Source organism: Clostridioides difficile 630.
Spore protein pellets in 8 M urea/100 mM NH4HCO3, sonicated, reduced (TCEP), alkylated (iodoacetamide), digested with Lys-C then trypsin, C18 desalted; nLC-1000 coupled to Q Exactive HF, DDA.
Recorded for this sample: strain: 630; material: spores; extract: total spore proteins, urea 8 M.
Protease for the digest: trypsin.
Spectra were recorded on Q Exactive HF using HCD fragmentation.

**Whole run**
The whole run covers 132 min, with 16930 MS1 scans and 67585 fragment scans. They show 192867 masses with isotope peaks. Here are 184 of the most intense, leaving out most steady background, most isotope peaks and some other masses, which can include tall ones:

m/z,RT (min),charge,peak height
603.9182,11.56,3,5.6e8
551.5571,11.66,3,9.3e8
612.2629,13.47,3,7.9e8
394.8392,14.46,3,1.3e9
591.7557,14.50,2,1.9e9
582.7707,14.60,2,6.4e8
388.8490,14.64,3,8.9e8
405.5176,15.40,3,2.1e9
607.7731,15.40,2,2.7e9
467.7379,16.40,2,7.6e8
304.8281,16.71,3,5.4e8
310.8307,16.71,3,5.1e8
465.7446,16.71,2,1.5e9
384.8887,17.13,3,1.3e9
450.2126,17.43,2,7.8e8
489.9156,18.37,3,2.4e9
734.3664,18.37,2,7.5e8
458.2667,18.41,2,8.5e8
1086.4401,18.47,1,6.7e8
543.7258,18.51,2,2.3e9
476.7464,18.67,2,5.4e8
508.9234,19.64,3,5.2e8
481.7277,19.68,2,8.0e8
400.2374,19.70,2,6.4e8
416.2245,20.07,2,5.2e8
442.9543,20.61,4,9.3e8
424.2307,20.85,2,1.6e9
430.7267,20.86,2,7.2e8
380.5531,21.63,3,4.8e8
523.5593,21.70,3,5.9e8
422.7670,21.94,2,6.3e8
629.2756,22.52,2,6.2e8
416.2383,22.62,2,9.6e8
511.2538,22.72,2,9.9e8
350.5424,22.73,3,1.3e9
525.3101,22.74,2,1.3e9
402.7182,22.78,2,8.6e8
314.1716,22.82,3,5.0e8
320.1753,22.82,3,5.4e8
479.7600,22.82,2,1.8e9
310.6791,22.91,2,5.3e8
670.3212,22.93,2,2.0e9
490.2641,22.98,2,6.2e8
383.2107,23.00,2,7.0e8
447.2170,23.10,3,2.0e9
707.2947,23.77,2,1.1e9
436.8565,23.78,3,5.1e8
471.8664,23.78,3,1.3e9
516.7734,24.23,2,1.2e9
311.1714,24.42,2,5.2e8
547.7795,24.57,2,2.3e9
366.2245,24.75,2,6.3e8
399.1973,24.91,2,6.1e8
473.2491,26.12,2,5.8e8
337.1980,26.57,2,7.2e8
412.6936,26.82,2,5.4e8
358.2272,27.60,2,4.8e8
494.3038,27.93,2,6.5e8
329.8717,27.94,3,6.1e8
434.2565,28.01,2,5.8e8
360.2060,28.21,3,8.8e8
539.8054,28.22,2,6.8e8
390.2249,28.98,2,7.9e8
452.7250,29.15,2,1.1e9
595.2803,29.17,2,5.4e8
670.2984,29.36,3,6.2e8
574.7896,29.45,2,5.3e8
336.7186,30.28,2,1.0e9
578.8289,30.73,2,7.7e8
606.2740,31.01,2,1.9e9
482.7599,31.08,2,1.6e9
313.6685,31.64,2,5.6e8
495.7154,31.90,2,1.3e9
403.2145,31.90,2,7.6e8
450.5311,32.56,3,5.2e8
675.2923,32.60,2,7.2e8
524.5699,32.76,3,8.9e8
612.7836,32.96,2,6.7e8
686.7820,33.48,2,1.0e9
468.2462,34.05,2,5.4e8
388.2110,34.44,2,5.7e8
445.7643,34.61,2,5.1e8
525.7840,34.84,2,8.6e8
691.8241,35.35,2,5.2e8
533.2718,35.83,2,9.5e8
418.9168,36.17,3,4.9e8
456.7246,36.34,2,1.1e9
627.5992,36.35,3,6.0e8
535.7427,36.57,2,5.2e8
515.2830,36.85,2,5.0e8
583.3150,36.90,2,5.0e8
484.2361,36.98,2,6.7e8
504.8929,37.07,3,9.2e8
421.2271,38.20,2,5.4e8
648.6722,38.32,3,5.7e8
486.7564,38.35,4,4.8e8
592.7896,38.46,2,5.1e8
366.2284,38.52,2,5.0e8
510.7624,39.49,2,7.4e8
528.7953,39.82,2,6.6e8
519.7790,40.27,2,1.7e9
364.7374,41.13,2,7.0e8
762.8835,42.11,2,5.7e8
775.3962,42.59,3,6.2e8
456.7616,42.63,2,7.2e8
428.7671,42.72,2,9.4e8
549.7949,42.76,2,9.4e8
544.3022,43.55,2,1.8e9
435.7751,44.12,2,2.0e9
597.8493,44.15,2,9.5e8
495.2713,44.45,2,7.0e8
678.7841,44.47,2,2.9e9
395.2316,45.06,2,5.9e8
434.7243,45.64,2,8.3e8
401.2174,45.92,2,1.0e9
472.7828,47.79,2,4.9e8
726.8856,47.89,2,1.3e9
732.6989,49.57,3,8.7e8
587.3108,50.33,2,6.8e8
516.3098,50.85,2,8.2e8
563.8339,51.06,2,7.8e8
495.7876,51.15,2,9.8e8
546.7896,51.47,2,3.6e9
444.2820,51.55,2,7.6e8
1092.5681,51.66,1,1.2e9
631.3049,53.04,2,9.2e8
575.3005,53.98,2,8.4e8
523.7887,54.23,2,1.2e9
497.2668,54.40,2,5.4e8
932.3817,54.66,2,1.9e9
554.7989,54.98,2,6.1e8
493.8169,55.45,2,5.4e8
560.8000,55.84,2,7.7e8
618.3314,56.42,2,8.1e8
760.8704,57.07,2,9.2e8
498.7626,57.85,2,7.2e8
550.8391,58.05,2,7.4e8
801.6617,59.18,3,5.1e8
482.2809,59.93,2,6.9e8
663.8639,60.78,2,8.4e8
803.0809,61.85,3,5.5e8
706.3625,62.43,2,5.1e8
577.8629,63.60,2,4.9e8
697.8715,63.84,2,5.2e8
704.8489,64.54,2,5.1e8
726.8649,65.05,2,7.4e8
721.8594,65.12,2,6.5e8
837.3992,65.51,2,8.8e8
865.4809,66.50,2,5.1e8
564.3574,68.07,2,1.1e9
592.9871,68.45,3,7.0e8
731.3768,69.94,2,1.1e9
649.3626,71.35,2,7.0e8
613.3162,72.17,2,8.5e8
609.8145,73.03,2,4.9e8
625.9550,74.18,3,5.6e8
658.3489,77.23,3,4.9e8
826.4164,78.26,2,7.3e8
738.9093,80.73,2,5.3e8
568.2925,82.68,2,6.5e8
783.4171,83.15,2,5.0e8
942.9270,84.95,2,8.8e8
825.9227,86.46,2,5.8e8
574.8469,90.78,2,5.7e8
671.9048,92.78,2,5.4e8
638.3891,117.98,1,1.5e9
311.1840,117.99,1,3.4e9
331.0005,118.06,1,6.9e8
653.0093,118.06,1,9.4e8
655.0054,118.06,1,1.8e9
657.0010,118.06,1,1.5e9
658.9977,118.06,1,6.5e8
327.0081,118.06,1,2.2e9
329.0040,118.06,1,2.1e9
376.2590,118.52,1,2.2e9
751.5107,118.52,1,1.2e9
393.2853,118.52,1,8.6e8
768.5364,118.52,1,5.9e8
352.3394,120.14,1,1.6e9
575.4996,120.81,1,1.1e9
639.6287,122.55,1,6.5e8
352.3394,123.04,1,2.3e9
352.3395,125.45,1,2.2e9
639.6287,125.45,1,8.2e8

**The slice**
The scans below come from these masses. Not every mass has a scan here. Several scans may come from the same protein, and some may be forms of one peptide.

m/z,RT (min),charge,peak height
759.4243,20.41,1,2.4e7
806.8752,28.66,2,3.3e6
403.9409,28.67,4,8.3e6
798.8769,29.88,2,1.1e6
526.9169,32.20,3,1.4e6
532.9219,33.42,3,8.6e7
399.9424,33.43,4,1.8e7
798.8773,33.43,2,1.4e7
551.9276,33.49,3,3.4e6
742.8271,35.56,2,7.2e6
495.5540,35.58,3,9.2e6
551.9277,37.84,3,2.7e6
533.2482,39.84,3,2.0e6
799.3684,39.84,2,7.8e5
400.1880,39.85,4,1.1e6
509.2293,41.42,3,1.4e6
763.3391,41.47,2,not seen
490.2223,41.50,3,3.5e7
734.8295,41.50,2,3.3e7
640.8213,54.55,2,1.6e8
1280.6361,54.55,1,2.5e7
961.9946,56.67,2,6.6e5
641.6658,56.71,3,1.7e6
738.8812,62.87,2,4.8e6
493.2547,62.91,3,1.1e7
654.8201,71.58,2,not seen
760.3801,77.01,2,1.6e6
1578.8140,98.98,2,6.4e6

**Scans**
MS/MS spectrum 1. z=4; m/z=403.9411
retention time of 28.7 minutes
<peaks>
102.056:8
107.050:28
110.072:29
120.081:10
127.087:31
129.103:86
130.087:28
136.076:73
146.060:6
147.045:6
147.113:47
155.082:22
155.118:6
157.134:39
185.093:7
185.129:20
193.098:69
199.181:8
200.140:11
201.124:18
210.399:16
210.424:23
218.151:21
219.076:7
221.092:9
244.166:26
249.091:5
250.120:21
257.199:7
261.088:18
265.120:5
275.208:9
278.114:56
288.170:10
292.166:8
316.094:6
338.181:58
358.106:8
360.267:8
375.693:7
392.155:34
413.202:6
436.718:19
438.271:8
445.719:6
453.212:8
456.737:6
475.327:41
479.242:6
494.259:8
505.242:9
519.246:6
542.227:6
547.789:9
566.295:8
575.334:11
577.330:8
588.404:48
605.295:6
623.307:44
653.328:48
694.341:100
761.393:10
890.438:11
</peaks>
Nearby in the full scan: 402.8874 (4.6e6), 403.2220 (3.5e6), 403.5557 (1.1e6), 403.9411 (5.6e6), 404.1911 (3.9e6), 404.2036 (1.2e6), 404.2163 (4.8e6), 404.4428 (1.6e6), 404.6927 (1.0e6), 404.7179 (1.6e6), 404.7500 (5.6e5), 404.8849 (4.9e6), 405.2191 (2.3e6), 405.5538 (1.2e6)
Fragment assignments: 147.11 y1 +K | 275.21 y2 +K | 438.27 y3 +Y | 575.33 y4 +H | 288.17 y4²⁺ | 761.39 y6 +AD | 890.44 y7 +E | 445.72 y7²⁺ | 519.25 y8²⁺ +M(ox) | 278.11 b2 +NY | 392.16 b3 +N | 505.24 b4 +L | 129.10 y1-H2O | 130.09 y1-NH3 | 257.20 y2-H2O | 436.72 y7-H2O²⁺ | 261.09 b2-NH3 | 250.12 a2 | 102.06 imm E | 110.07 imm H | 136.08 imm Y
Likeliest peptide: NYNLAM(ox)EADHYKK [99%]
From: Spore coat protein CotB (cotB, Q18C29)

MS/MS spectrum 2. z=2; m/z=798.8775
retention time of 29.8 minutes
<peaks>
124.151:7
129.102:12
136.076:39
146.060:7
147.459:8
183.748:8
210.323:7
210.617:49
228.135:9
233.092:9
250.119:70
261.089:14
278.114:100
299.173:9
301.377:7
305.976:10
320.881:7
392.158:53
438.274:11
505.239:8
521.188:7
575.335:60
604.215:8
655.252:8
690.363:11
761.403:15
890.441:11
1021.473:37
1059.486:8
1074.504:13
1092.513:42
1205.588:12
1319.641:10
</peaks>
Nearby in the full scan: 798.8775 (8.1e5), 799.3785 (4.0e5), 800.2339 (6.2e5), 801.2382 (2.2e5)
Relative to scan 1, the neutral mass is about 15.99 Da lighter. Shared peaks include that scan's b2, b3, b4, y3, y4, y6 and y7.
Fragment assignments: 438.27 y3 +YKK | 575.34 y4 +H | 690.36 y5 +D | 761.40 y6 +A | 890.44 y7 +E | 1021.47 y8 +M | 1092.51 y9 +A | 1205.59 y10 +L | 1319.64 y11 +N | 278.11 b2 +NY | 392.16 b3 +N | 505.24 b4 +L | 129.10 y1-H2O | 1074.50 y9-H2O | 261.09 b2-NH3 | 250.12 a2 | 228.14 internal NL | 299.17 internal NLA | 136.08 imm Y
Likeliest peptide: NYNLAMEADHYKK [99%]
From: Spore coat protein CotB (cotB, Q18C29)

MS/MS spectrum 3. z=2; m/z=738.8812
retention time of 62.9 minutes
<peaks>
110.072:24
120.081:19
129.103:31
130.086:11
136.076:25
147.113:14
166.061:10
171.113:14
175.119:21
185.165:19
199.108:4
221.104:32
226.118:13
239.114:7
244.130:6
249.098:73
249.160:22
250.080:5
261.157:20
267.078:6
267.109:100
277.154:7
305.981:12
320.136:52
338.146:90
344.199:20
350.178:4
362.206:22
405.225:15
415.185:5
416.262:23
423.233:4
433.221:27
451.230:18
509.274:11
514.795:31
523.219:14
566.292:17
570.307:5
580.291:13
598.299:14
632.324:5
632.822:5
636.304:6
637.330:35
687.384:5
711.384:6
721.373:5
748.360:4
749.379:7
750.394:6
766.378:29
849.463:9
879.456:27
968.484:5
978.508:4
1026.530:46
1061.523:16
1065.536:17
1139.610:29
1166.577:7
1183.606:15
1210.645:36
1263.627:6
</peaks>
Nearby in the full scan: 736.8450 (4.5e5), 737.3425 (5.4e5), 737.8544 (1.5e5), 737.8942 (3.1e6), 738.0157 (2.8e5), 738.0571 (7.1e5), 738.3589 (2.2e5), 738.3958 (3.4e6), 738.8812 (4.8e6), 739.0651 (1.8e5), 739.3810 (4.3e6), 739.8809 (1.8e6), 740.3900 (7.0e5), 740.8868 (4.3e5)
Fragment assignments: 147.11 y1 +K | 261.16 y2 +N | 362.21 y3 +T | 509.27 y4 +F | 566.29 y5 +G | 637.33 y6 +A | 766.38 y7 +E | 879.46 y8 +L | 1026.53 y9 +F | 1139.61 y10 +L | 570.31 y10²⁺ | 1210.65 y11 +A | 267.11 b2 +EH | 338.15 b3 +A | 451.23 b4 +L | 598.30 b5 +F | 711.38 b6 +L | 968.48 b9 +EAG | 129.10 y1-H2O | 130.09 y1-NH3 | 244.13 y2-NH3 | 748.36 y7-H2O | 249.10 b2-H2O | 320.14 b3-H2O | 433.22 b4-H2O | 580.29 b5-H2O | 239.11 a2 | 423.23 a4 | 110.07 imm H | 120.08 imm F
Likeliest peptide: EHALFLEAGFTNK [99%]
From: Spore coat protein CotB (cotB, Q18C29)

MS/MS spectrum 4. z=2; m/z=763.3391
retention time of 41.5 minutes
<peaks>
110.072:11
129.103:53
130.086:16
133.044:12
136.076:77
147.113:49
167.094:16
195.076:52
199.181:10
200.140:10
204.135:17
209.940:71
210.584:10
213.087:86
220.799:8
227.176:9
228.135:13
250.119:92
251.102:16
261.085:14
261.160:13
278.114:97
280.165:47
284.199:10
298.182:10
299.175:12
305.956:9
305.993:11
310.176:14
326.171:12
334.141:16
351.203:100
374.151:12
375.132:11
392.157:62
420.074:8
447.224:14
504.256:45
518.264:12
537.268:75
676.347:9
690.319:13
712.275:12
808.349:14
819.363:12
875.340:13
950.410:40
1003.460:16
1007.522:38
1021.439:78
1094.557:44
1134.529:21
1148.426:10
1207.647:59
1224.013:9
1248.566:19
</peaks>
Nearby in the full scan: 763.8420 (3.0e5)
Against scan 2, this peptide measures about 71.08 Da lighter. Recurring here: that scan's b2 and b3. Moved by the same mass: scan 2's y4 to 504.26 (y3 here), y6 to 690.32 (y5 here), y7 to 819.36 (y6 here), y8 to 950.41 (y7 here), y9 to 1021.44 (y8 here).
Fragment assignments: 147.11 y1 +K | 310.18 y2 +Y | 504.26 y3 +H(cam) | 690.32 y5 +AD | 819.36 y6 +E | 950.41 y7 +M | 1021.44 y8 +A | 1134.53 y9 +L | 1248.57 y10 +N | 278.11 b2 +NY | 392.16 b3 +N | 129.10 y1-H2O | 130.09 y1-NH3 | 261.09 b2-NH3 | 375.13 b3-NH3 | 250.12 a2 | 200.14 internal NL-CO | 228.14 internal NL | 110.07 imm H | 136.08 imm Y
Likeliest peptide: NYNLAMEADH(cam)YK [75%]
From: Spore coat protein CotB (cotB, Q18C29), if the peptide is right

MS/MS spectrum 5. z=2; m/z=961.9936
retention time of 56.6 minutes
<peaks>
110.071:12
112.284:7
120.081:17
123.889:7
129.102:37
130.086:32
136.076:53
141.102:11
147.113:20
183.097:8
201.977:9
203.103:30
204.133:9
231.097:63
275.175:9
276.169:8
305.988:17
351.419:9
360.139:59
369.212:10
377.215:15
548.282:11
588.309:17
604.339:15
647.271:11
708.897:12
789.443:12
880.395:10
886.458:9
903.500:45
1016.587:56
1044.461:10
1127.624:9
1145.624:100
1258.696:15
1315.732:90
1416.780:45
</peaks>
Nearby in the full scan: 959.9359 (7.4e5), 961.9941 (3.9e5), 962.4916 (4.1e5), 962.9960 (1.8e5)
Fragment assignments: 276.17 y2 +TR | 377.22 y3 +T | 604.34 y5 +NI | 789.44 y6 +K(cam) | 903.50 y7 +N | 1016.59 y8 +I | 1145.62 y9 +E | 1258.70 y10 +I | 1315.73 y11 +G | 1416.78 y12 +T | 708.90 y12²⁺ | 231.10 b2 +TE | 360.14 b3 +E | 886.46 y7-NH3 | 1127.62 y9-H2O | 647.27 b6-H2O | 203.10 a2 | 120.08 imm F
Likeliest peptide: TEEFTGIEINK(cam)NITTR [90%]
From: Spore coat protein CotB (cotB, Q18C29)

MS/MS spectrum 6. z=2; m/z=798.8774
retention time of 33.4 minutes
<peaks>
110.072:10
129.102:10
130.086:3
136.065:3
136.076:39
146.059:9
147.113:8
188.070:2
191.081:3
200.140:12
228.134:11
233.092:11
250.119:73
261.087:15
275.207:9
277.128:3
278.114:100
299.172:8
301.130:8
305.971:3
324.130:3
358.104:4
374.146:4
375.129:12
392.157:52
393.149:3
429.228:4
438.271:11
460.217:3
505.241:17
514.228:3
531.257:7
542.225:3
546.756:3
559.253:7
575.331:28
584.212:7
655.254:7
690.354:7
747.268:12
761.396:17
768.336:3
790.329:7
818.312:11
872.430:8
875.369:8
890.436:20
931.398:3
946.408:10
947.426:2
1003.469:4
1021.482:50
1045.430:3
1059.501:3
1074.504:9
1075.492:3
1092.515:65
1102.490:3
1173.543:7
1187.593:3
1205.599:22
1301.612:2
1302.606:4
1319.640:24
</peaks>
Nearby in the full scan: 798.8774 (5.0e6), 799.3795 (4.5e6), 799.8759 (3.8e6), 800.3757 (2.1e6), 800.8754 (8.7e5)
Same precursor as scan 2, but 4 min later. Recurring here: that scan's y4, y5, y6, y7, y8, y9, y10 and y11.
Fragment assignments: 147.11 y1 +K | 275.21 y2 +K | 438.27 y3 +Y | 575.33 y4 +H | 690.35 y5 +D | 761.40 y6 +A | 890.44 y7 +E | 1021.48 y8 +M | 1092.52 y9 +A | 546.76 y9²⁺ | 1205.60 y10 +L | 1319.64 y11 +N | 278.11 b2 +NY | 392.16 b3 +N | 505.24 b4 +L | 129.10 y1-H2O | 130.09 y1-NH3 | 872.43 y7-H2O | 1003.47 y8-H2O | 1074.50 y9-H2O | 1075.49 y9-NH3 | 1187.59 y10-H2O | 1302.61 y11-NH3 | 261.09 b2-NH3 | 374.15 b3-H2O | 375.13 b3-NH3 | 559.25 b5-NH3 | 250.12 a2 | 200.14 internal NL-CO | 228.13 internal NL | 299.17 internal NLA | 301.13 internal HY | 324.13 internal ADH | 429.23 internal HYK | 110.07 imm H | 136.08 imm Y
Likeliest peptide: NYNLAMEADHYKK [99%]
From: Spore coat protein CotB (cotB, Q18C29)

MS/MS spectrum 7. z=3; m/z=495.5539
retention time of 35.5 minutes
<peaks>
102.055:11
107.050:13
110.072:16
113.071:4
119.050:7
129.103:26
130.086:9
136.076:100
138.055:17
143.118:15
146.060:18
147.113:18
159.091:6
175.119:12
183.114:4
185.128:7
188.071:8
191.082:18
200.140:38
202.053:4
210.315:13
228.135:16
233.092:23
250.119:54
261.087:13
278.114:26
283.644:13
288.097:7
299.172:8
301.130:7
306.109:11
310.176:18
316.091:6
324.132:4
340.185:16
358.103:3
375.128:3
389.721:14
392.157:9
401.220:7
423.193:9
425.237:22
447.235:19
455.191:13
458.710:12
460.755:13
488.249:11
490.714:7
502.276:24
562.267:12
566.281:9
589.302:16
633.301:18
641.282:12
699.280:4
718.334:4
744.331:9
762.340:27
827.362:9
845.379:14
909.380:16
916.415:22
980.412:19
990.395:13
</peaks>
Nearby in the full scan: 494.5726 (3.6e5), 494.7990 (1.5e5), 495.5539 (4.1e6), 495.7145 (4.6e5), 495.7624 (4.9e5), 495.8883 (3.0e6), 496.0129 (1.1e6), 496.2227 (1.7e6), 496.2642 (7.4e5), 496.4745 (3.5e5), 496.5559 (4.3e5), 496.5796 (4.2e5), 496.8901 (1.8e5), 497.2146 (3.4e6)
Against scan 1, this peptide measures about 128.10 Da lighter. Shared peaks include scan 1's b2, b3 and y1. Moved by the same mass, divided by the ion's charge: that scan's y3 to 310.18 (y2 here), y4 to 447.24 (y3 here), y6 to 633.30 (y5 here), y7 to 762.34 (y6 here), y8²⁺ to 455.19 (y7²⁺ here).
Fragment assignments: 147.11 y1 +K | 310.18 y2 +Y | 447.24 y3 +H | 562.27 y4 +D | 633.30 y5 +A | 762.34 y6 +E | 909.38 y7 +M(ox) | 455.19 y7²⁺ | 980.41 y8 +A | 490.71 y8²⁺ | 278.11 b2 +NY | 392.16 b3 +N | 129.10 y1-H2O | 130.09 y1-NH3 | 744.33 y6-H2O | 845.38 y7-CH4SO | 423.19 y7-CH4SO²⁺ | 916.42 y8-CH4SO | 458.71 y8-CH4SO²⁺ | 261.09 b2-NH3 | 375.13 b3-NH3 | 250.12 a2 | 185.13 internal LA | 200.14 internal NL-CO | 228.14 internal NL | 299.17 internal NLA | 301.13 internal HY | 324.13 internal ADH | 102.06 imm E | 110.07 imm H | 136.08 imm Y
Likeliest peptide: NYNLAM(ox)EADHYK [99%]
From: Spore coat protein CotB (cotB, Q18C29)

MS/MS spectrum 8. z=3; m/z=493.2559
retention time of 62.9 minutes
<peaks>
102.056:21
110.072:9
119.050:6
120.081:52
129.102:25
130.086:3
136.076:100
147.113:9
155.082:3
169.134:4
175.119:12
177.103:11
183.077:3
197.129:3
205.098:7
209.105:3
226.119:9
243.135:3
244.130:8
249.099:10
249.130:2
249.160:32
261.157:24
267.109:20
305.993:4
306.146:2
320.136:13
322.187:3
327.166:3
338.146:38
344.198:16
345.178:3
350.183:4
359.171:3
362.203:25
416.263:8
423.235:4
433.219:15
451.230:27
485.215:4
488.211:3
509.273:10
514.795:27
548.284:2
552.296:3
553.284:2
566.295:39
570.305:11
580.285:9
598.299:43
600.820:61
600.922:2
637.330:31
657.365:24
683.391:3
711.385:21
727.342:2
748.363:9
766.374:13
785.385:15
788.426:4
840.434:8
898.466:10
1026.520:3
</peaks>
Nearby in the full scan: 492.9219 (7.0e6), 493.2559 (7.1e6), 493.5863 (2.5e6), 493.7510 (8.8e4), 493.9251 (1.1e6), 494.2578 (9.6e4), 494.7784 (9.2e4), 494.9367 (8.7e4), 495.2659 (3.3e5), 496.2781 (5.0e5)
Fragment assignments: 147.11 y1 +K | 261.16 y2 +N | 362.20 y3 +T | 509.27 y4 +F | 566.30 y5 +G | 637.33 y6 +A | 766.37 y7 +E | 1026.52 y9 +FL | 570.31 y10²⁺ +L | 267.11 b2 +EH | 338.15 b3 +A | 451.23 b4 +L | 226.12 b4²⁺ | 598.30 b5 +F | 711.39 b6 +L | 840.43 b7 +E | 129.10 y1-H2O | 130.09 y1-NH3 | 244.13 y2-NH3 | 345.18 y3-NH3 | 548.28 y5-H2O | 748.36 y7-H2O | 249.10 b2-H2O | 320.14 b3-H2O | 433.22 b4-H2O | 580.29 b5-H2O | 102.06 a1 | 423.24 a4 | 683.39 a6 | 177.10 internal GF-CO | 205.10 internal GF | 209.11 internal HA | 243.14 internal LE | 306.15 internal GFT | 322.19 internal HAL | 110.07 imm H | 120.08 imm F
Likeliest peptide: EHALFLEAGFTNK isolated at M+1 [99%]
From: Spore coat protein CotB (cotB, Q18C29)

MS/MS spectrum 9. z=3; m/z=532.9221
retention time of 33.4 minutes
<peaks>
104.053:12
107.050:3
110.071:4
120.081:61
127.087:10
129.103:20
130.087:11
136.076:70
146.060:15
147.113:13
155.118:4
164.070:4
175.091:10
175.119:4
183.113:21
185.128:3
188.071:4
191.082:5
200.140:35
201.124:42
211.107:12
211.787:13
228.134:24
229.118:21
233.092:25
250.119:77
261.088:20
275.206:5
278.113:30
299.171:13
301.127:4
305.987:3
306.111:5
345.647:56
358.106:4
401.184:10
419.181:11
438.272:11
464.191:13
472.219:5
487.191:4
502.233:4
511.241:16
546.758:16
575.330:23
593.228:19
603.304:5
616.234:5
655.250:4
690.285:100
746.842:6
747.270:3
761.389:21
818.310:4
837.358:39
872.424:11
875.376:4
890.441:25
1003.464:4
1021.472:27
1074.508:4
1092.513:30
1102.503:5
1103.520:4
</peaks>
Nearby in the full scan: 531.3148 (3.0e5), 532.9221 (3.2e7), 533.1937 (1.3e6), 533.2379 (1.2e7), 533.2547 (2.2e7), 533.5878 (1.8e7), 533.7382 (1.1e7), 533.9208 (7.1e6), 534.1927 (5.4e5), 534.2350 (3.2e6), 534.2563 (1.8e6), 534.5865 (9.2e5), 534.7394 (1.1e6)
The same neutral mass as scan 2, in a different charge state, but 4 min later. The peaks in common include scan 2's b2, y3, y4, y6, y7, y8 and y9.
Fragment assignments: 147.11 y1 +K | 275.21 y2 +K | 438.27 y3 +Y | 575.33 y4 +H | 761.39 y6 +AD | 890.44 y7 +E | 1021.47 y8 +M | 511.24 y8²⁺ | 1092.51 y9 +A | 546.76 y9²⁺ | 603.30 y10²⁺ +L | 278.11 b2 +NY | 129.10 y1-H2O | 130.09 y1-NH3 | 872.42 y7-H2O | 1003.46 y8-H2O | 502.23 y8-H2O²⁺ | 1074.51 y9-H2O | 261.09 b2-NH3 | 690.29 b6-NH3 | 250.12 a2 | 185.13 internal LA | 200.14 internal NL-CO | 228.13 internal NL | 299.17 internal NLA | 301.13 internal HY | 487.19 internal ADHY | 104.05 imm M | 110.07 imm H | 136.08 imm Y
Likeliest peptide: NYNLAMEADHYKK [99%]
From: Spore coat protein CotB (cotB, Q18C29)

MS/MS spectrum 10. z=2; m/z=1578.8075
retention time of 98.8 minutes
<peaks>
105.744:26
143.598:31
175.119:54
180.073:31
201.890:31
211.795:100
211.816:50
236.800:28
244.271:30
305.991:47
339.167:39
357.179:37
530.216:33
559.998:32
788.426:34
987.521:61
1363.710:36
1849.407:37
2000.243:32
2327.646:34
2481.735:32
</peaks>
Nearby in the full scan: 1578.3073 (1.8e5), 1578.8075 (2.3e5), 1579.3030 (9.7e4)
Fragment assignments: 175.12 y1 +R | 788.43 y7 | 987.52 y9 +AQ | 357.18 b3 +ELN | 339.17 b3-H2O
Likeliest peptide: ELNLQSGVNPQVGQDLVNYVAQLNSDAIR isolated at M+2 [20%]; alternatively ELNLQSGVDPEVGQDLVNYVAQLNSDAIR [15%]; alternatively ELNLQSGVN(deam)PQVGQDLVNYVAQLNSDAIR isolated at M+1 [10%]
From: Spore coat protein CotB (cotB, Q18C29), if the peptide is right

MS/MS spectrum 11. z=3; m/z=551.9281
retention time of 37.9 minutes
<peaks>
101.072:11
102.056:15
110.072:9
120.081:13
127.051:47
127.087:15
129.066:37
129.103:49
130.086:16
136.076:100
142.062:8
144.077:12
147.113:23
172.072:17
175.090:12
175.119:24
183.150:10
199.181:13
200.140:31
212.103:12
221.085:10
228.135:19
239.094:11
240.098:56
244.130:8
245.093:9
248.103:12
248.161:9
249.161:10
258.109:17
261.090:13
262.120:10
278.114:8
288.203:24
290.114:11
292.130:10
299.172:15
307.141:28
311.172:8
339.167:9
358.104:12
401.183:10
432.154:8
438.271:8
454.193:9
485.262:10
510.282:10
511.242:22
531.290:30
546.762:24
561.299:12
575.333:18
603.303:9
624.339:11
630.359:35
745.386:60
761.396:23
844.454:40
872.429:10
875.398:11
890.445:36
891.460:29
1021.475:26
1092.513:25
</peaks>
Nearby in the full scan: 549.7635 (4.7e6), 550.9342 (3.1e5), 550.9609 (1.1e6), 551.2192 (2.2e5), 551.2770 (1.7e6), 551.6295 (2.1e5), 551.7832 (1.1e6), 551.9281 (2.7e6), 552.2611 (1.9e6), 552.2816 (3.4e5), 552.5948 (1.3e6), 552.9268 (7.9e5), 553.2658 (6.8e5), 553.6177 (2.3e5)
Fragment assignments: 147.11 y1 +K | 438.27 y3 +YK | 575.33 y4 +H | 761.40 y6 +AD | 890.45 y7 +E | 1021.48 y8 +M | 511.24 y8²⁺ | 1092.51 y9 +A | 546.76 y9²⁺ | 603.30 y10²⁺ +L | 172.07 b1 +(cam)-N | 129.10 y1-H2O | 130.09 y1-NH3 | 872.43 y7-H2O | 432.15 b3-NH3 | 144.08 a1 | 307.14 a2 | 299.17 internal NLA | 102.06 imm E | 110.07 imm H | 136.08 imm Y
Likeliest peptide: (cam)-NYNLAMEADHYKK [45%]
From: Spore coat protein CotB (cotB, Q18C29), if the peptide is right

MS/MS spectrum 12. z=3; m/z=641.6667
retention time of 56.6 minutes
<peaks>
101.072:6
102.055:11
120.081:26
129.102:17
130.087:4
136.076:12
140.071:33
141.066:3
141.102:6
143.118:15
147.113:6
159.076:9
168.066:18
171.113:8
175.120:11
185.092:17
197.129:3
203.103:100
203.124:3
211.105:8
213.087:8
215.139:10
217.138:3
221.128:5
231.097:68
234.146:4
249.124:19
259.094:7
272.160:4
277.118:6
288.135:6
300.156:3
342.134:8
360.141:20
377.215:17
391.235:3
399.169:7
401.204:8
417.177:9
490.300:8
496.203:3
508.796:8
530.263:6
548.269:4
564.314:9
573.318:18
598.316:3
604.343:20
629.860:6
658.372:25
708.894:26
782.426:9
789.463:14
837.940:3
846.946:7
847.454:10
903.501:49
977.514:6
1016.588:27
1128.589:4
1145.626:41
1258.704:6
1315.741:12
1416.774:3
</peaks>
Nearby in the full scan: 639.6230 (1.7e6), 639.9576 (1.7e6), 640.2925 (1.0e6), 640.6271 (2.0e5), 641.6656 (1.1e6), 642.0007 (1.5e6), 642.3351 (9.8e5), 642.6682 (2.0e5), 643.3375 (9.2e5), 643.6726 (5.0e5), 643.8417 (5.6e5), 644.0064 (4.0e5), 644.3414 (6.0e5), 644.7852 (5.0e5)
The same neutral mass as scan 5, at another charge and at about the same time. Recurring here: that scan's y5, y7, y8, y9, y10, y11, y12 and y12²⁺.
Fragment assignments: 175.12 y1 +R | 377.22 y3 +TT | 490.30 y4 +I | 604.34 y5 +N | 789.46 y6 +K(cam) | 903.50 y7 +N | 1016.59 y8 +I | 508.80 y8²⁺ | 1145.63 y9 +E | 573.32 y9²⁺ | 1258.70 y10 +I | 629.86 y10²⁺ | 1315.74 y11 +G | 658.37 y11²⁺ | 1416.77 y12 +T | 708.89 y12²⁺ | 782.43 y13²⁺ +F | 846.95 y14²⁺ +E | 231.10 b2 +TE | 360.14 b3 +E | 1128.59 y9-NH3 | 564.31 y9-H2O²⁺ | 837.94 y14-H2O²⁺ | 213.09 b2-H2O | 342.13 b3-H2O | 203.10 a2 | 141.07 internal TG-H2O | 143.12 internal GI-CO | 159.08 internal TG | 171.11 internal GI | 197.13 internal IT-H2O | 215.14 internal IT | 221.13 internal FT-CO | 249.12 internal FT | 259.09 internal EE | 272.16 internal TGI | 277.12 internal EF | 300.16 internal GIE | 401.20 internal TGIE | 102.06 imm E | 120.08 imm F | 847.45 y14²⁺ 13C
Likeliest peptide: TEEFTGIEINK(cam)NITTR [90%]
From: Spore coat protein CotB (cotB, Q18C29)

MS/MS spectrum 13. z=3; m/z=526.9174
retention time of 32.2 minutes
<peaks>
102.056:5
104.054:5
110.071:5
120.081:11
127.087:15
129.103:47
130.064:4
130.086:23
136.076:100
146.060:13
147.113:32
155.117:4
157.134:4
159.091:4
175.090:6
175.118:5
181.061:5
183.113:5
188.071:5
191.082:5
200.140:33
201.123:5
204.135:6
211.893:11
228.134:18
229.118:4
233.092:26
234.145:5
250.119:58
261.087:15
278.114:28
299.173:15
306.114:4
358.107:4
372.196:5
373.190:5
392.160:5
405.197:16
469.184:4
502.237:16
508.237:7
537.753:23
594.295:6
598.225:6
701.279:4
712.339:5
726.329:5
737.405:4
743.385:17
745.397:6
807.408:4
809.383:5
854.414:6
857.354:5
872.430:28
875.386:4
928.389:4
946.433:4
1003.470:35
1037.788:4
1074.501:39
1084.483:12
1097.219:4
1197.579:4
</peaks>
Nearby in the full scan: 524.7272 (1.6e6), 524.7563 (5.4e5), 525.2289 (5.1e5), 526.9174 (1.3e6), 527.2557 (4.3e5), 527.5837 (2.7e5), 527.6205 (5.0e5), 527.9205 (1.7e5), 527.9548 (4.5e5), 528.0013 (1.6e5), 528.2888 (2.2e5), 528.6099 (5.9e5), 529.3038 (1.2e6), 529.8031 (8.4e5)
Compared with scan 6, the neutral mass is about 18.01 Da lighter. Recurring here: scan 6's b2, b3 and y1. Shifted by that mass, divided by the ion's charge: that scan's y6 to 743.39, y7 to 872.43, y8 to 1003.47, y9 to 1074.50, y9²⁺ to 537.75.
Fragment assignments: 147.11 y1 +K | 743.39 y6 | 372.20 y6²⁺ | 872.43 y7 +E | 1003.47 y8 +M | 502.24 y8²⁺ | 1074.50 y9 +A | 537.75 y9²⁺ | 594.30 y10²⁺ +L | 278.11 b2 +NY | 392.16 b3 +N | 129.10 y1-H2O | 130.09 y1-NH3 | 854.41 y7-H2O | 261.09 b2-NH3 | 250.12 a2 | 200.14 internal NL-CO | 228.13 internal NL | 299.17 internal NLA | 469.18 internal AD(-h2o)HY | 102.06 imm E | 104.05 imm M | 110.07 imm H | 136.08 imm Y
Likeliest peptide: NYNLAMEAD(-h2o)HYKK [85%]
From: Spore coat protein CotB (cotB, Q18C29)

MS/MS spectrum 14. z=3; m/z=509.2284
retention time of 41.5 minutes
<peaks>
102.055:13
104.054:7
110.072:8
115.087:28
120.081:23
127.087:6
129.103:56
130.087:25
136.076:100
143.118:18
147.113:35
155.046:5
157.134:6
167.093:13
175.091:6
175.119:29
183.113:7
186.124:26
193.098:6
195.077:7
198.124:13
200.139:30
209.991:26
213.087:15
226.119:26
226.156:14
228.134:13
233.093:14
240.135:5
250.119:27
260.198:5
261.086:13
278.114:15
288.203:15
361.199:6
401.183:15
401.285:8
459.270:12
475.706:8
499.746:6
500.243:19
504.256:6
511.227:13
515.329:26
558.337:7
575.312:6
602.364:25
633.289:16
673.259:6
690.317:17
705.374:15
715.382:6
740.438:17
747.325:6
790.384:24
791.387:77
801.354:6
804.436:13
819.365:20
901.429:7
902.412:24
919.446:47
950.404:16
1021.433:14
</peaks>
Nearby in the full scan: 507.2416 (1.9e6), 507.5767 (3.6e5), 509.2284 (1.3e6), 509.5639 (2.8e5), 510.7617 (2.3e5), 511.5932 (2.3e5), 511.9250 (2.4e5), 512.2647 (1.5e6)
Against scan 7, the neutral mass is about 41.02 Da heavier. Recurring here: scan 7's b2 and y1. Moved by the same mass, divided by the ion's charge: that scan's y7 to 950.40, y7²⁺ to 475.71, y8 to 1021.43, y8²⁺ to 511.23.
Fragment assignments: 147.11 y1 +K | 504.26 y3 +H(cam)Y | 690.32 y5 +AD | 819.37 y6 +E | 950.40 y7 +M | 475.71 y7²⁺ | 1021.43 y8 +A | 511.23 y8²⁺ | 278.11 b2 +NY | 129.10 y1-H2O | 130.09 y1-NH3 | 801.35 y6-H2O | 401.18 y6-H2O²⁺ | 261.09 b2-NH3 | 250.12 a2 | 102.06 imm E | 104.05 imm M | 110.07 imm H | 136.08 imm Y
Likeliest peptide: NYNLAMEADH(cam)YK [70%]
From: Spore coat protein CotB (cotB, Q18C29), if the peptide is right

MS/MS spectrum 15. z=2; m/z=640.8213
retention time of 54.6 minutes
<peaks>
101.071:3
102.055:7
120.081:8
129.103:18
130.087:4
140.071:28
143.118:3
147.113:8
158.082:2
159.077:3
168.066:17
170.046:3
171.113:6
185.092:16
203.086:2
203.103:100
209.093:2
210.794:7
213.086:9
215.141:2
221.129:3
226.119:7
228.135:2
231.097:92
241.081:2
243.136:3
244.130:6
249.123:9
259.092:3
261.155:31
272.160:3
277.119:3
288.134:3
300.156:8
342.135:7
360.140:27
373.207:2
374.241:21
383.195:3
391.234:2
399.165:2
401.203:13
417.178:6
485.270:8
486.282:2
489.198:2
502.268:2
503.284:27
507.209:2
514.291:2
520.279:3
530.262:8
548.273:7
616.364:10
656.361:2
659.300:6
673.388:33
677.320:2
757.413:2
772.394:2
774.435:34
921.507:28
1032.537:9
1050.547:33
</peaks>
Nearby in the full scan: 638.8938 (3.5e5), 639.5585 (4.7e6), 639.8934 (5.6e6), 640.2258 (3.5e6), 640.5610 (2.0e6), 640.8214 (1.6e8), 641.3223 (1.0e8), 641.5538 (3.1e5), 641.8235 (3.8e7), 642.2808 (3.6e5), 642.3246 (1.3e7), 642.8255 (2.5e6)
Against scan 5, this peptide measures about 642.34 Da lighter. The peaks in common include scan 5's b2 and b3. Shifted by that mass: that scan's y7 to 261.16 (y2 here), y8 to 374.24 (y3 here), y9 to 503.28 (y4 here), y10 to 616.36 (y5 here), y11 to 673.39 (y6 here).
Fragment assignments: 147.11 y1 +K | 261.16 y2 +N | 374.24 y3 +I | 503.28 y4 +E | 616.36 y5 +I | 673.39 y6 +G | 774.44 y7 +T | 921.51 y8 +F | 1050.55 y9 +E | 231.10 b2 +TE | 360.14 b3 +E | 507.21 b4 +F | 129.10 y1-H2O | 130.09 y1-NH3 | 244.13 y2-NH3 | 485.27 y4-H2O | 656.36 y6-NH3 | 757.41 y7-NH3 | 1032.54 y9-H2O | 213.09 b2-H2O | 342.14 b3-H2O | 489.20 b4-H2O | 203.10 a2 | 143.12 internal GI-CO | 159.08 internal TG | 171.11 internal GI | 221.13 internal FT-CO | 228.14 internal IN | 241.08 internal EE-H2O | 243.14 internal IE | 249.12 internal FT | 259.09 internal EE | 272.16 internal TGI | 277.12 internal EF | 300.16 internal GIE | 401.20 internal TGIE | 102.06 imm E | 120.08 imm F
Likeliest peptide: TEEFTGIEINK [99%]
From: Spore coat protein CotB (cotB, Q18C29)

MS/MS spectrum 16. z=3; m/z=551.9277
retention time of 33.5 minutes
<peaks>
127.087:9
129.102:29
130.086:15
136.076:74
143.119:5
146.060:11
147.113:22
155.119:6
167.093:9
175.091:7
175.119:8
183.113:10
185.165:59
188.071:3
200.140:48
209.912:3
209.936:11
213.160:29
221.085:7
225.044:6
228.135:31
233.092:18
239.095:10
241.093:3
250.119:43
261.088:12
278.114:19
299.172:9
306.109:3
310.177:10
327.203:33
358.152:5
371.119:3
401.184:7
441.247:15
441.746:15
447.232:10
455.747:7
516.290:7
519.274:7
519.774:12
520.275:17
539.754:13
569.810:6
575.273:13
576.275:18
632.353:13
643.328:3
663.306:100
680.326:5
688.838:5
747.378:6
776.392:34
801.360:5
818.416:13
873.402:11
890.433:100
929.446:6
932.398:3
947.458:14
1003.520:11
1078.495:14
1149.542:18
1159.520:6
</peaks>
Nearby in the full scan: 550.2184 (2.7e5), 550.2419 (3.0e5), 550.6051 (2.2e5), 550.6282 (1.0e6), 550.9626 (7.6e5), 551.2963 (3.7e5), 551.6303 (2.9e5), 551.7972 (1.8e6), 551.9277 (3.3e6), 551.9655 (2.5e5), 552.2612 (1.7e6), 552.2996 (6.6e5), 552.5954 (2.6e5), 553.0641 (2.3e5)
Fragment assignments: 147.11 y1 +K | 632.35 y4 +H(cam)YK | 747.38 y5 +D | 818.42 y6 +A | 947.46 y7 +E | 1078.50 y8 +M | 539.75 y8²⁺ | 1149.54 y9 +A | 575.27 y9²⁺ | 688.84 y11²⁺ +NL | 278.11 b2 +NY | 576.28 b5 +NLA | 129.10 y1-H2O | 130.09 y1-NH3 | 929.45 y7-H2O | 680.33 y11-NH3²⁺ | 261.09 b2-NH3 | 250.12 a2 | 299.17 internal NLA | 136.08 imm Y
Likeliest peptide: NYNLAMEADH(cam)YKK [50%]; alternatively NYNLAMEADHYK(cam)K [25%]
From: Spore coat protein CotB (cotB, Q18C29), if the peptide is right

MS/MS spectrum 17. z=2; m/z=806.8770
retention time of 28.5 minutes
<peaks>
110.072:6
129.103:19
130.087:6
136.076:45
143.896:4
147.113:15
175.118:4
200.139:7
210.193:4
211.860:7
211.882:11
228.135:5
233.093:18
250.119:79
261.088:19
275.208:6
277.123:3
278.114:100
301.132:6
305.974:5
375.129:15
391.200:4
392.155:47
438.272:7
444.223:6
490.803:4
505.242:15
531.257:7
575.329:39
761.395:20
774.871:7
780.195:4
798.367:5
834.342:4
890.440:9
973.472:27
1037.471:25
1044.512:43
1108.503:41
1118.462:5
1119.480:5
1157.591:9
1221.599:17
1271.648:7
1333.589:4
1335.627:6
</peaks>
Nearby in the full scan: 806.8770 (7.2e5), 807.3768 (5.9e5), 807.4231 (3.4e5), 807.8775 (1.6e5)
Same neutral mass as scan 1, at another charge and at about the same time. The peaks in common include scan 1's b3, b4, y1, y2, y3, y4, y6 and y7.
Fragment assignments: 147.11 y1 +K | 275.21 y2 +K | 438.27 y3 +Y | 575.33 y4 +H | 761.40 y6 +AD | 890.44 y7 +E | 1037.47 y8 +M(ox) | 1108.50 y9 +A | 1221.60 y10 +L | 1335.63 y11 +N | 278.11 b2 +NY | 392.16 b3 +N | 505.24 b4 +L | 129.10 y1-H2O | 130.09 y1-NH3 | 973.47 y8-CH4SO | 1044.51 y9-CH4SO | 1157.59 y10-CH4SO | 261.09 b2-NH3 | 375.13 b3-NH3 | 834.34 b7-H2O | 250.12 a2 | 774.87 prec-CH4SO²⁺ | 798.37 prec-NH3²⁺ | 200.14 internal NL-CO | 228.14 internal NL | 301.13 internal HY | 391.20 internal YNL | 110.07 imm H | 136.08 imm Y
Likeliest peptide: NYNLAM(ox)EADHYKK [99%]
From: Spore coat protein CotB (cotB, Q18C29)

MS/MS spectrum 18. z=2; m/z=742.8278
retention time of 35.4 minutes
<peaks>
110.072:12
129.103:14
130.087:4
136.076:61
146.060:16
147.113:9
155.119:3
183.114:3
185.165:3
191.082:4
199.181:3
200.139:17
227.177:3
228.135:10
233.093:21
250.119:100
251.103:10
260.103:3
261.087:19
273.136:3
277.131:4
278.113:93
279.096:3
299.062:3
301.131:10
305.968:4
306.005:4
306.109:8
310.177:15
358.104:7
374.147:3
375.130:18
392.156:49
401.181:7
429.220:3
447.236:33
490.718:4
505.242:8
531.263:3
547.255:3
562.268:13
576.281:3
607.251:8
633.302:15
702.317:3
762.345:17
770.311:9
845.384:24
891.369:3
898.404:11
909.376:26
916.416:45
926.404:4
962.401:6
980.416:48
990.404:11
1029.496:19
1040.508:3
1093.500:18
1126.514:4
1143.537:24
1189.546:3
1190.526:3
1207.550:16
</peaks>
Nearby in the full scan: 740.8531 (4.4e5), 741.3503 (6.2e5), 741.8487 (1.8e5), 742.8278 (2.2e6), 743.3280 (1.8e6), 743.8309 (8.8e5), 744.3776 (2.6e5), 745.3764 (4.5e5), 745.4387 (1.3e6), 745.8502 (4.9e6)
The same neutral mass as scan 7, at another charge and at about the same time. Shared peaks include that scan's y2, y3, y4, y5, y6, y7, y8 and y8²⁺.
Fragment assignments: 147.11 y1 +K | 310.18 y2 +Y | 447.24 y3 +H | 562.27 y4 +D | 633.30 y5 +A | 762.35 y6 +E | 909.38 y7 +M(ox) | 980.42 y8 +A | 490.72 y8²⁺ | 1093.50 y9 +L | 547.26 y9²⁺ | 1207.55 y10 +N | 278.11 b2 +NY | 392.16 b3 +N | 505.24 b4 +L | 576.28 b5 +A | 129.10 y1-H2O | 130.09 y1-NH3 | 845.38 y7-CH4SO | 891.37 y7-H2O | 916.42 y8-CH4SO | 962.40 y8-H2O | 1189.55 y10-H2O | 1190.53 y10-NH3 | 260.10 b2-H2O | 261.09 b2-NH3 | 374.15 b3-H2O | 375.13 b3-NH3 | 250.12 a2 | 200.14 internal NL-CO | 228.14 internal NL | 273.14 internal HY-CO | 301.13 internal HY | 110.07 imm H | 136.08 imm Y
Likeliest peptide: NYNLAM(ox)EADHYK [99%]
From: Spore coat protein CotB (cotB, Q18C29)

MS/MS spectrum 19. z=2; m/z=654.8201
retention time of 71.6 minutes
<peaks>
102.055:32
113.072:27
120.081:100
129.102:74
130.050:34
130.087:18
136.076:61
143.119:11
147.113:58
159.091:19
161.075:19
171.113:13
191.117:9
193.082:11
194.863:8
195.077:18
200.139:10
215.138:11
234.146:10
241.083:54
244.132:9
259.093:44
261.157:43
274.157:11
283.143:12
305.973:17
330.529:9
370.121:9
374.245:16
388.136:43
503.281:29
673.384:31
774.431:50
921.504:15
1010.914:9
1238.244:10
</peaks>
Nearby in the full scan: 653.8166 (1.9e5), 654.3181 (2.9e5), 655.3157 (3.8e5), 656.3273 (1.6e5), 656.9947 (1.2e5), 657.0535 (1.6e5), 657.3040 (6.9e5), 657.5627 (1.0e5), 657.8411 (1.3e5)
Relative to scan 15, the neutral mass is about 28.00 Da heavier. The peaks in common include that scan's y1, y2, y3, y4, y6, y7 and y8. Moved by the same mass: scan 15's b2 to 259.09, b3 to 388.14.
Fragment assignments: 147.11 y1 +K | 261.16 y2 +N | 374.25 y3 +I | 503.28 y4 +E | 673.38 y6 +GI | 774.43 y7 +T | 921.50 y8 +F | 130.05 b1 +(fo)-T | 259.09 b2 +E | 388.14 b3 +E | 129.10 y1-H2O | 130.09 y1-NH3 | 244.13 y2-NH3 | 241.08 b2-H2O | 370.12 b3-H2O | 102.06 a1 | 143.12 internal GI-CO | 171.11 internal GI | 120.08 imm F
Likeliest peptide: (fo)-TEEFTGIEINK [90%]
From: Spore coat protein CotB (cotB, Q18C29)

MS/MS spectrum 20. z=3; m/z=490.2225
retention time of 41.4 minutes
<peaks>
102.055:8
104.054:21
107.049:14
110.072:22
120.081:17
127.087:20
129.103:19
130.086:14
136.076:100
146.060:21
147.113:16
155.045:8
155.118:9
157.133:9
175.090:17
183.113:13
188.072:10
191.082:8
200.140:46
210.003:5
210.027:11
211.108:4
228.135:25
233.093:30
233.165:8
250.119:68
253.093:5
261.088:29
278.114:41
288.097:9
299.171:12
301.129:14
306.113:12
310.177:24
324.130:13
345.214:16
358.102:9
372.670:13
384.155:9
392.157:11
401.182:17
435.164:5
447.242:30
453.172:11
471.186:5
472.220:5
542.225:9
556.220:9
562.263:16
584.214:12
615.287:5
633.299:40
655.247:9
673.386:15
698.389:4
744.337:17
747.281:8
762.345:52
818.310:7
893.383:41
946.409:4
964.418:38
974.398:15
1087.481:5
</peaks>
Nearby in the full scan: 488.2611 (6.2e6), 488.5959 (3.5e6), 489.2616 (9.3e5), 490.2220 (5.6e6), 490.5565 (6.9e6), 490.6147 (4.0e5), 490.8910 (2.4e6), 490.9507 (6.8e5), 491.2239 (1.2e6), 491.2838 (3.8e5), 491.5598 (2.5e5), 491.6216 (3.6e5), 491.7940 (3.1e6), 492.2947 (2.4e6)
Relative to scan 7, the neutral mass is about 15.99 Da lighter. The peaks in common include scan 7's b2, b3, y1, y2, y4, y5 and y6. Shifted by that mass: that scan's y7 to 893.38, y8 to 964.42.
Fragment assignments: 147.11 y1 +K | 310.18 y2 +Y | 562.26 y4 +DH | 633.30 y5 +A | 762.35 y6 +E | 893.38 y7 +M | 964.42 y8 +A | 278.11 b2 +NY | 392.16 b3 +N | 129.10 y1-H2O | 130.09 y1-NH3 | 615.29 y5-H2O | 744.34 y6-H2O | 372.67 y6-H2O²⁺ | 946.41 y8-H2O | 261.09 b2-NH3 | 250.12 a2 | 200.14 internal NL-CO | 228.14 internal NL | 253.09 internal DH | 299.17 internal NLA | 301.13 internal HY | 324.13 internal ADH | 453.17 internal EADH | 102.06 imm E | 104.05 imm M | 110.07 imm H | 136.08 imm Y
Likeliest peptide: NYNLAMEADHYK [99%]
From: Spore coat protein CotB (cotB, Q18C29)

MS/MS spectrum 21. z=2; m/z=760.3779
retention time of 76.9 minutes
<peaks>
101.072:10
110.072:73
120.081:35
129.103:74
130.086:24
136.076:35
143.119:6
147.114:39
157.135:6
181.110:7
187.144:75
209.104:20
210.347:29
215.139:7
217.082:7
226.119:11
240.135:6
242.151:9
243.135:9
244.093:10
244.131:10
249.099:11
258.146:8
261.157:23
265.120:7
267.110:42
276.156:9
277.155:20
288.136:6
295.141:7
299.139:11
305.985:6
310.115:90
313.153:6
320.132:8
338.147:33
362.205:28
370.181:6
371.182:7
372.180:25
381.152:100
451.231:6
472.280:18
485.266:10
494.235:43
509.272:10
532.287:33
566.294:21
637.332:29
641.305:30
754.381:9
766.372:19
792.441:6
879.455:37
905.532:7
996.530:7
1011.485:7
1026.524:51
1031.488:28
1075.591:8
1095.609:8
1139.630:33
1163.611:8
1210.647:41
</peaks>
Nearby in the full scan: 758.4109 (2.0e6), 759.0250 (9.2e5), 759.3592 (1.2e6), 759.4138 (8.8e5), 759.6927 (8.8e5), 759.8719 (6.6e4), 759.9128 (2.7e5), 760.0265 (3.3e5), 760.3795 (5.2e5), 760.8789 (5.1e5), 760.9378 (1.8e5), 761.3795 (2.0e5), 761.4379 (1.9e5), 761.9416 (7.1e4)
Against scan 3, the neutral mass is about 42.99 Da heavier. Recurring here: that scan's y4, y5, y6, y7, y8, y9, y10 and y11. Moved by the same mass: scan 3's b4 to 494.24, b5 to 641.31, b6 to 754.38, b9 to 1011.49.
Fragment assignments: 147.11 y1 +K | 261.16 y2 +N | 362.21 y3 +T | 509.27 y4 +F | 566.29 y5 +G | 637.33 y6 +A | 766.37 y7 +E | 879.46 y8 +L | 1026.52 y9 +F | 1139.63 y10 +L | 1210.65 y11 +A | 310.12 b2 +(carb)-EH | 381.15 b3 +A | 494.24 b4 +L | 641.31 b5 +F | 754.38 b6 +L | 1011.49 b9 +EAG | 129.10 y1-H2O | 130.09 y1-NH3 | 244.13 y2-NH3 | 181.11 internal HA-CO | 209.10 internal HA | 215.14 internal LE-CO | 243.14 internal LE | 110.07 imm H | 120.08 imm F
Likeliest peptide: (carb)-EHALFLEAGFTNK [90%]
From: Spore coat protein CotB (cotB, Q18C29)

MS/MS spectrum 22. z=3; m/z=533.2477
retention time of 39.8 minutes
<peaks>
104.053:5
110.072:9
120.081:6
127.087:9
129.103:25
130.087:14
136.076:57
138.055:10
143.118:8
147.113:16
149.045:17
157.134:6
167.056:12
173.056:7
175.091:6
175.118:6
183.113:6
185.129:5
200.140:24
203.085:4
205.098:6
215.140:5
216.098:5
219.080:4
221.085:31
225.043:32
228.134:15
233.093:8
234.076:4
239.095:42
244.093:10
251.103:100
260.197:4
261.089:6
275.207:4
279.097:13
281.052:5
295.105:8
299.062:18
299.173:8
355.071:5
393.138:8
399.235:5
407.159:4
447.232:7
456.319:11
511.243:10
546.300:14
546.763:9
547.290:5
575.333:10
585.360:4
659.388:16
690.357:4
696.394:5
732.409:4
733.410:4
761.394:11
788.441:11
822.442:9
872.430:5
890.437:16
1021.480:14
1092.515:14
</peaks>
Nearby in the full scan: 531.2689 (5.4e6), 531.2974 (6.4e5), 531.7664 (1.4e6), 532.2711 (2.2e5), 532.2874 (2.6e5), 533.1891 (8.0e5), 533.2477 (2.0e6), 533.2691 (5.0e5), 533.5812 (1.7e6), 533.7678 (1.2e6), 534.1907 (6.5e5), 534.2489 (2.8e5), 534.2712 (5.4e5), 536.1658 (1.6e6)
Fragment assignments: 147.11 y1 +K | 275.21 y2 +K | 575.33 y4 +HY | 690.36 y5 +D | 761.39 y6 +A | 890.44 y7 +E | 1021.48 y8 +M | 511.24 y8²⁺ | 1092.52 y9 +A | 546.76 y9²⁺ | 279.10 b2 +DY | 393.14 b3 +N | 129.10 y1-H2O | 130.09 y1-NH3 | 872.43 y7-H2O | 261.09 b2-H2O | 251.10 a2 | 157.13 internal LA-CO | 175.09 internal AM-CO | 185.13 internal LA | 200.14 internal NL-CO | 203.09 internal AM | 228.13 internal NL | 299.17 internal NLA | 104.05 imm M | 110.07 imm H | 136.08 imm Y
Likeliest peptide: DYNLAMEADHYKK [99%]
From: Spore coat protein CotB (cotB, Q18C29) (or a close relative)
Another precursor seems to contribute: DGAYIVNTGR/2 at m/z 533.27, with 173.06 b2 | 175.12 y1 | 244.09 b3 | 407.16 b4 | 447.23 y4 | 546.30 y5 | 659.39 y6 | 822.44 y7

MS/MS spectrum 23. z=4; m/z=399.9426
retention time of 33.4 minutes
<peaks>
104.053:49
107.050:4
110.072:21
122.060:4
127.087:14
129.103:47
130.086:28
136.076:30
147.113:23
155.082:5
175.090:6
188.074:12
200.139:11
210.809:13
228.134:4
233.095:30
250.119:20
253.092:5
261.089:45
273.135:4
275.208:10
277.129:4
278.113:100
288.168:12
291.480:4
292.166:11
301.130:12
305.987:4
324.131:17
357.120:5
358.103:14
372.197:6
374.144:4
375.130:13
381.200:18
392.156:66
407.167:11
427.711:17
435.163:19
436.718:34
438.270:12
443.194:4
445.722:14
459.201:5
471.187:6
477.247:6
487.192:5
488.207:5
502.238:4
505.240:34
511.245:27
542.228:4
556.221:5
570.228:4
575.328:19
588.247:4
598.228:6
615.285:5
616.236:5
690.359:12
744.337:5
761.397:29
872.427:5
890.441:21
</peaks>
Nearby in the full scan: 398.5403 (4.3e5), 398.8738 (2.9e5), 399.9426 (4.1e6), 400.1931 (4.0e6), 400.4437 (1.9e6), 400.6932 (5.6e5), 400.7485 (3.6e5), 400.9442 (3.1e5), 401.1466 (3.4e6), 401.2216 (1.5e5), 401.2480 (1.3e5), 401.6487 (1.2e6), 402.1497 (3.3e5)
The same neutral mass as scan 2, at another charge, but 4 min later. Recurring here: scan 2's b2, b3, b4, y3, y4, y5, y6 and y7.
Fragment assignments: 147.11 y1 +K | 275.21 y2 +K | 438.27 y3 +Y | 575.33 y4 +H | 288.17 y4²⁺ | 690.36 y5 +D | 761.40 y6 +A | 381.20 y6²⁺ | 890.44 y7 +E | 445.72 y7²⁺ | 511.25 y8²⁺ +M | 278.11 b2 +NY | 392.16 b3 +N | 505.24 b4 +L | 129.10 y1-H2O | 130.09 y1-NH3 | 372.20 y6-H2O²⁺ | 872.43 y7-H2O | 436.72 y7-H2O²⁺ | 502.24 y8-H2O²⁺ | 261.09 b2-NH3 | 374.14 b3-H2O | 375.13 b3-NH3 | 250.12 a2 | 477.25 a4 | 200.14 internal NL-CO | 228.13 internal NL | 253.09 internal DH | 273.14 internal HY-CO | 292.17 internal YK | 301.13 internal HY | 324.13 internal ADH | 487.19 internal ADHY | 104.05 imm M | 110.07 imm H | 136.08 imm Y
Likeliest peptide: NYNLAMEADHYKK [99%]
From: Spore coat protein CotB (cotB, Q18C29)

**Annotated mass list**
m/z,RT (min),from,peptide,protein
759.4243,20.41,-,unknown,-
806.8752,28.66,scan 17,NYNLAM(ox)EADHYKK,cotB
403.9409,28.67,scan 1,NYNLAM(ox)EADHYKK,cotB
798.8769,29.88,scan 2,NYNLAMEADHYKK,cotB
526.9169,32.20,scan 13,NYNLAMEAD(-h2o)HYKK,cotB
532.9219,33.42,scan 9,NYNLAMEADHYKK,cotB
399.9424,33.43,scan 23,NYNLAMEADHYKK,cotB
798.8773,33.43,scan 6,NYNLAMEADHYKK,cotB
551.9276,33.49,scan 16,NYNLAMEADH(cam)YKK (only a guess),"cotB, if the peptide is right"
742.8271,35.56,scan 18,NYNLAM(ox)EADHYK,cotB
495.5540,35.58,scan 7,NYNLAM(ox)EADHYK,cotB
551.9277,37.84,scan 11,(cam)-NYNLAMEADHYKK (only a guess),"cotB, if the peptide is right"
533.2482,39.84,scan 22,DYNLAMEADHYKK,cotB (or a close relative)
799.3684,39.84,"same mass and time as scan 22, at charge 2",DYNLAMEADHYKK,cotB (or a close relative)
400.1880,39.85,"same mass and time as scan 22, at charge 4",DYNLAMEADHYKK,cotB (or a close relative)
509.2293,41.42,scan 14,NYNLAMEADH(cam)YK (uncertain),"cotB, if the peptide is right"
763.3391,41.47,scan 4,NYNLAMEADH(cam)YK (uncertain),"cotB, if the peptide is right"
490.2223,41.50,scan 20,NYNLAMEADHYK,cotB
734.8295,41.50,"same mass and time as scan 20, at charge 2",NYNLAMEADHYK,cotB
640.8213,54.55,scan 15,TEEFTGIEINK,cotB
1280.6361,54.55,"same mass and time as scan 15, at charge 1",TEEFTGIEINK,cotB
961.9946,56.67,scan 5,TEEFTGIEINK(cam)NITTR,cotB
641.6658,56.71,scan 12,TEEFTGIEINK(cam)NITTR,cotB
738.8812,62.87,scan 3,EHALFLEAGFTNK,cotB
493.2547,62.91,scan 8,EHALFLEAGFTNK isolated at M+1,cotB
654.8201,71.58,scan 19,(fo)-TEEFTGIEINK,cotB
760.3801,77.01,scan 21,(carb)-EHALFLEAGFTNK,cotB
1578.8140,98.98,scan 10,ELNLQSGVNPQVGQDLVNYVAQLNSDAIR isolated at M+2 (only a guess),"cotB, if the peptide is right"

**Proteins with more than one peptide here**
- Scans 1, 2, 3, 5, 6, 7, 8, 9, 12, 13, 15, 17, 18, 19, 20, 21, 22 and 23: 6 peptides of Spore coat protein CotB (cotB, Q18C29). These scans cover residues 24-49 and 88-103 of its 304 residues. 1 of the peptides could also come from a close relative. Scans 4, 10, 11, 14 and 16 may belong here too.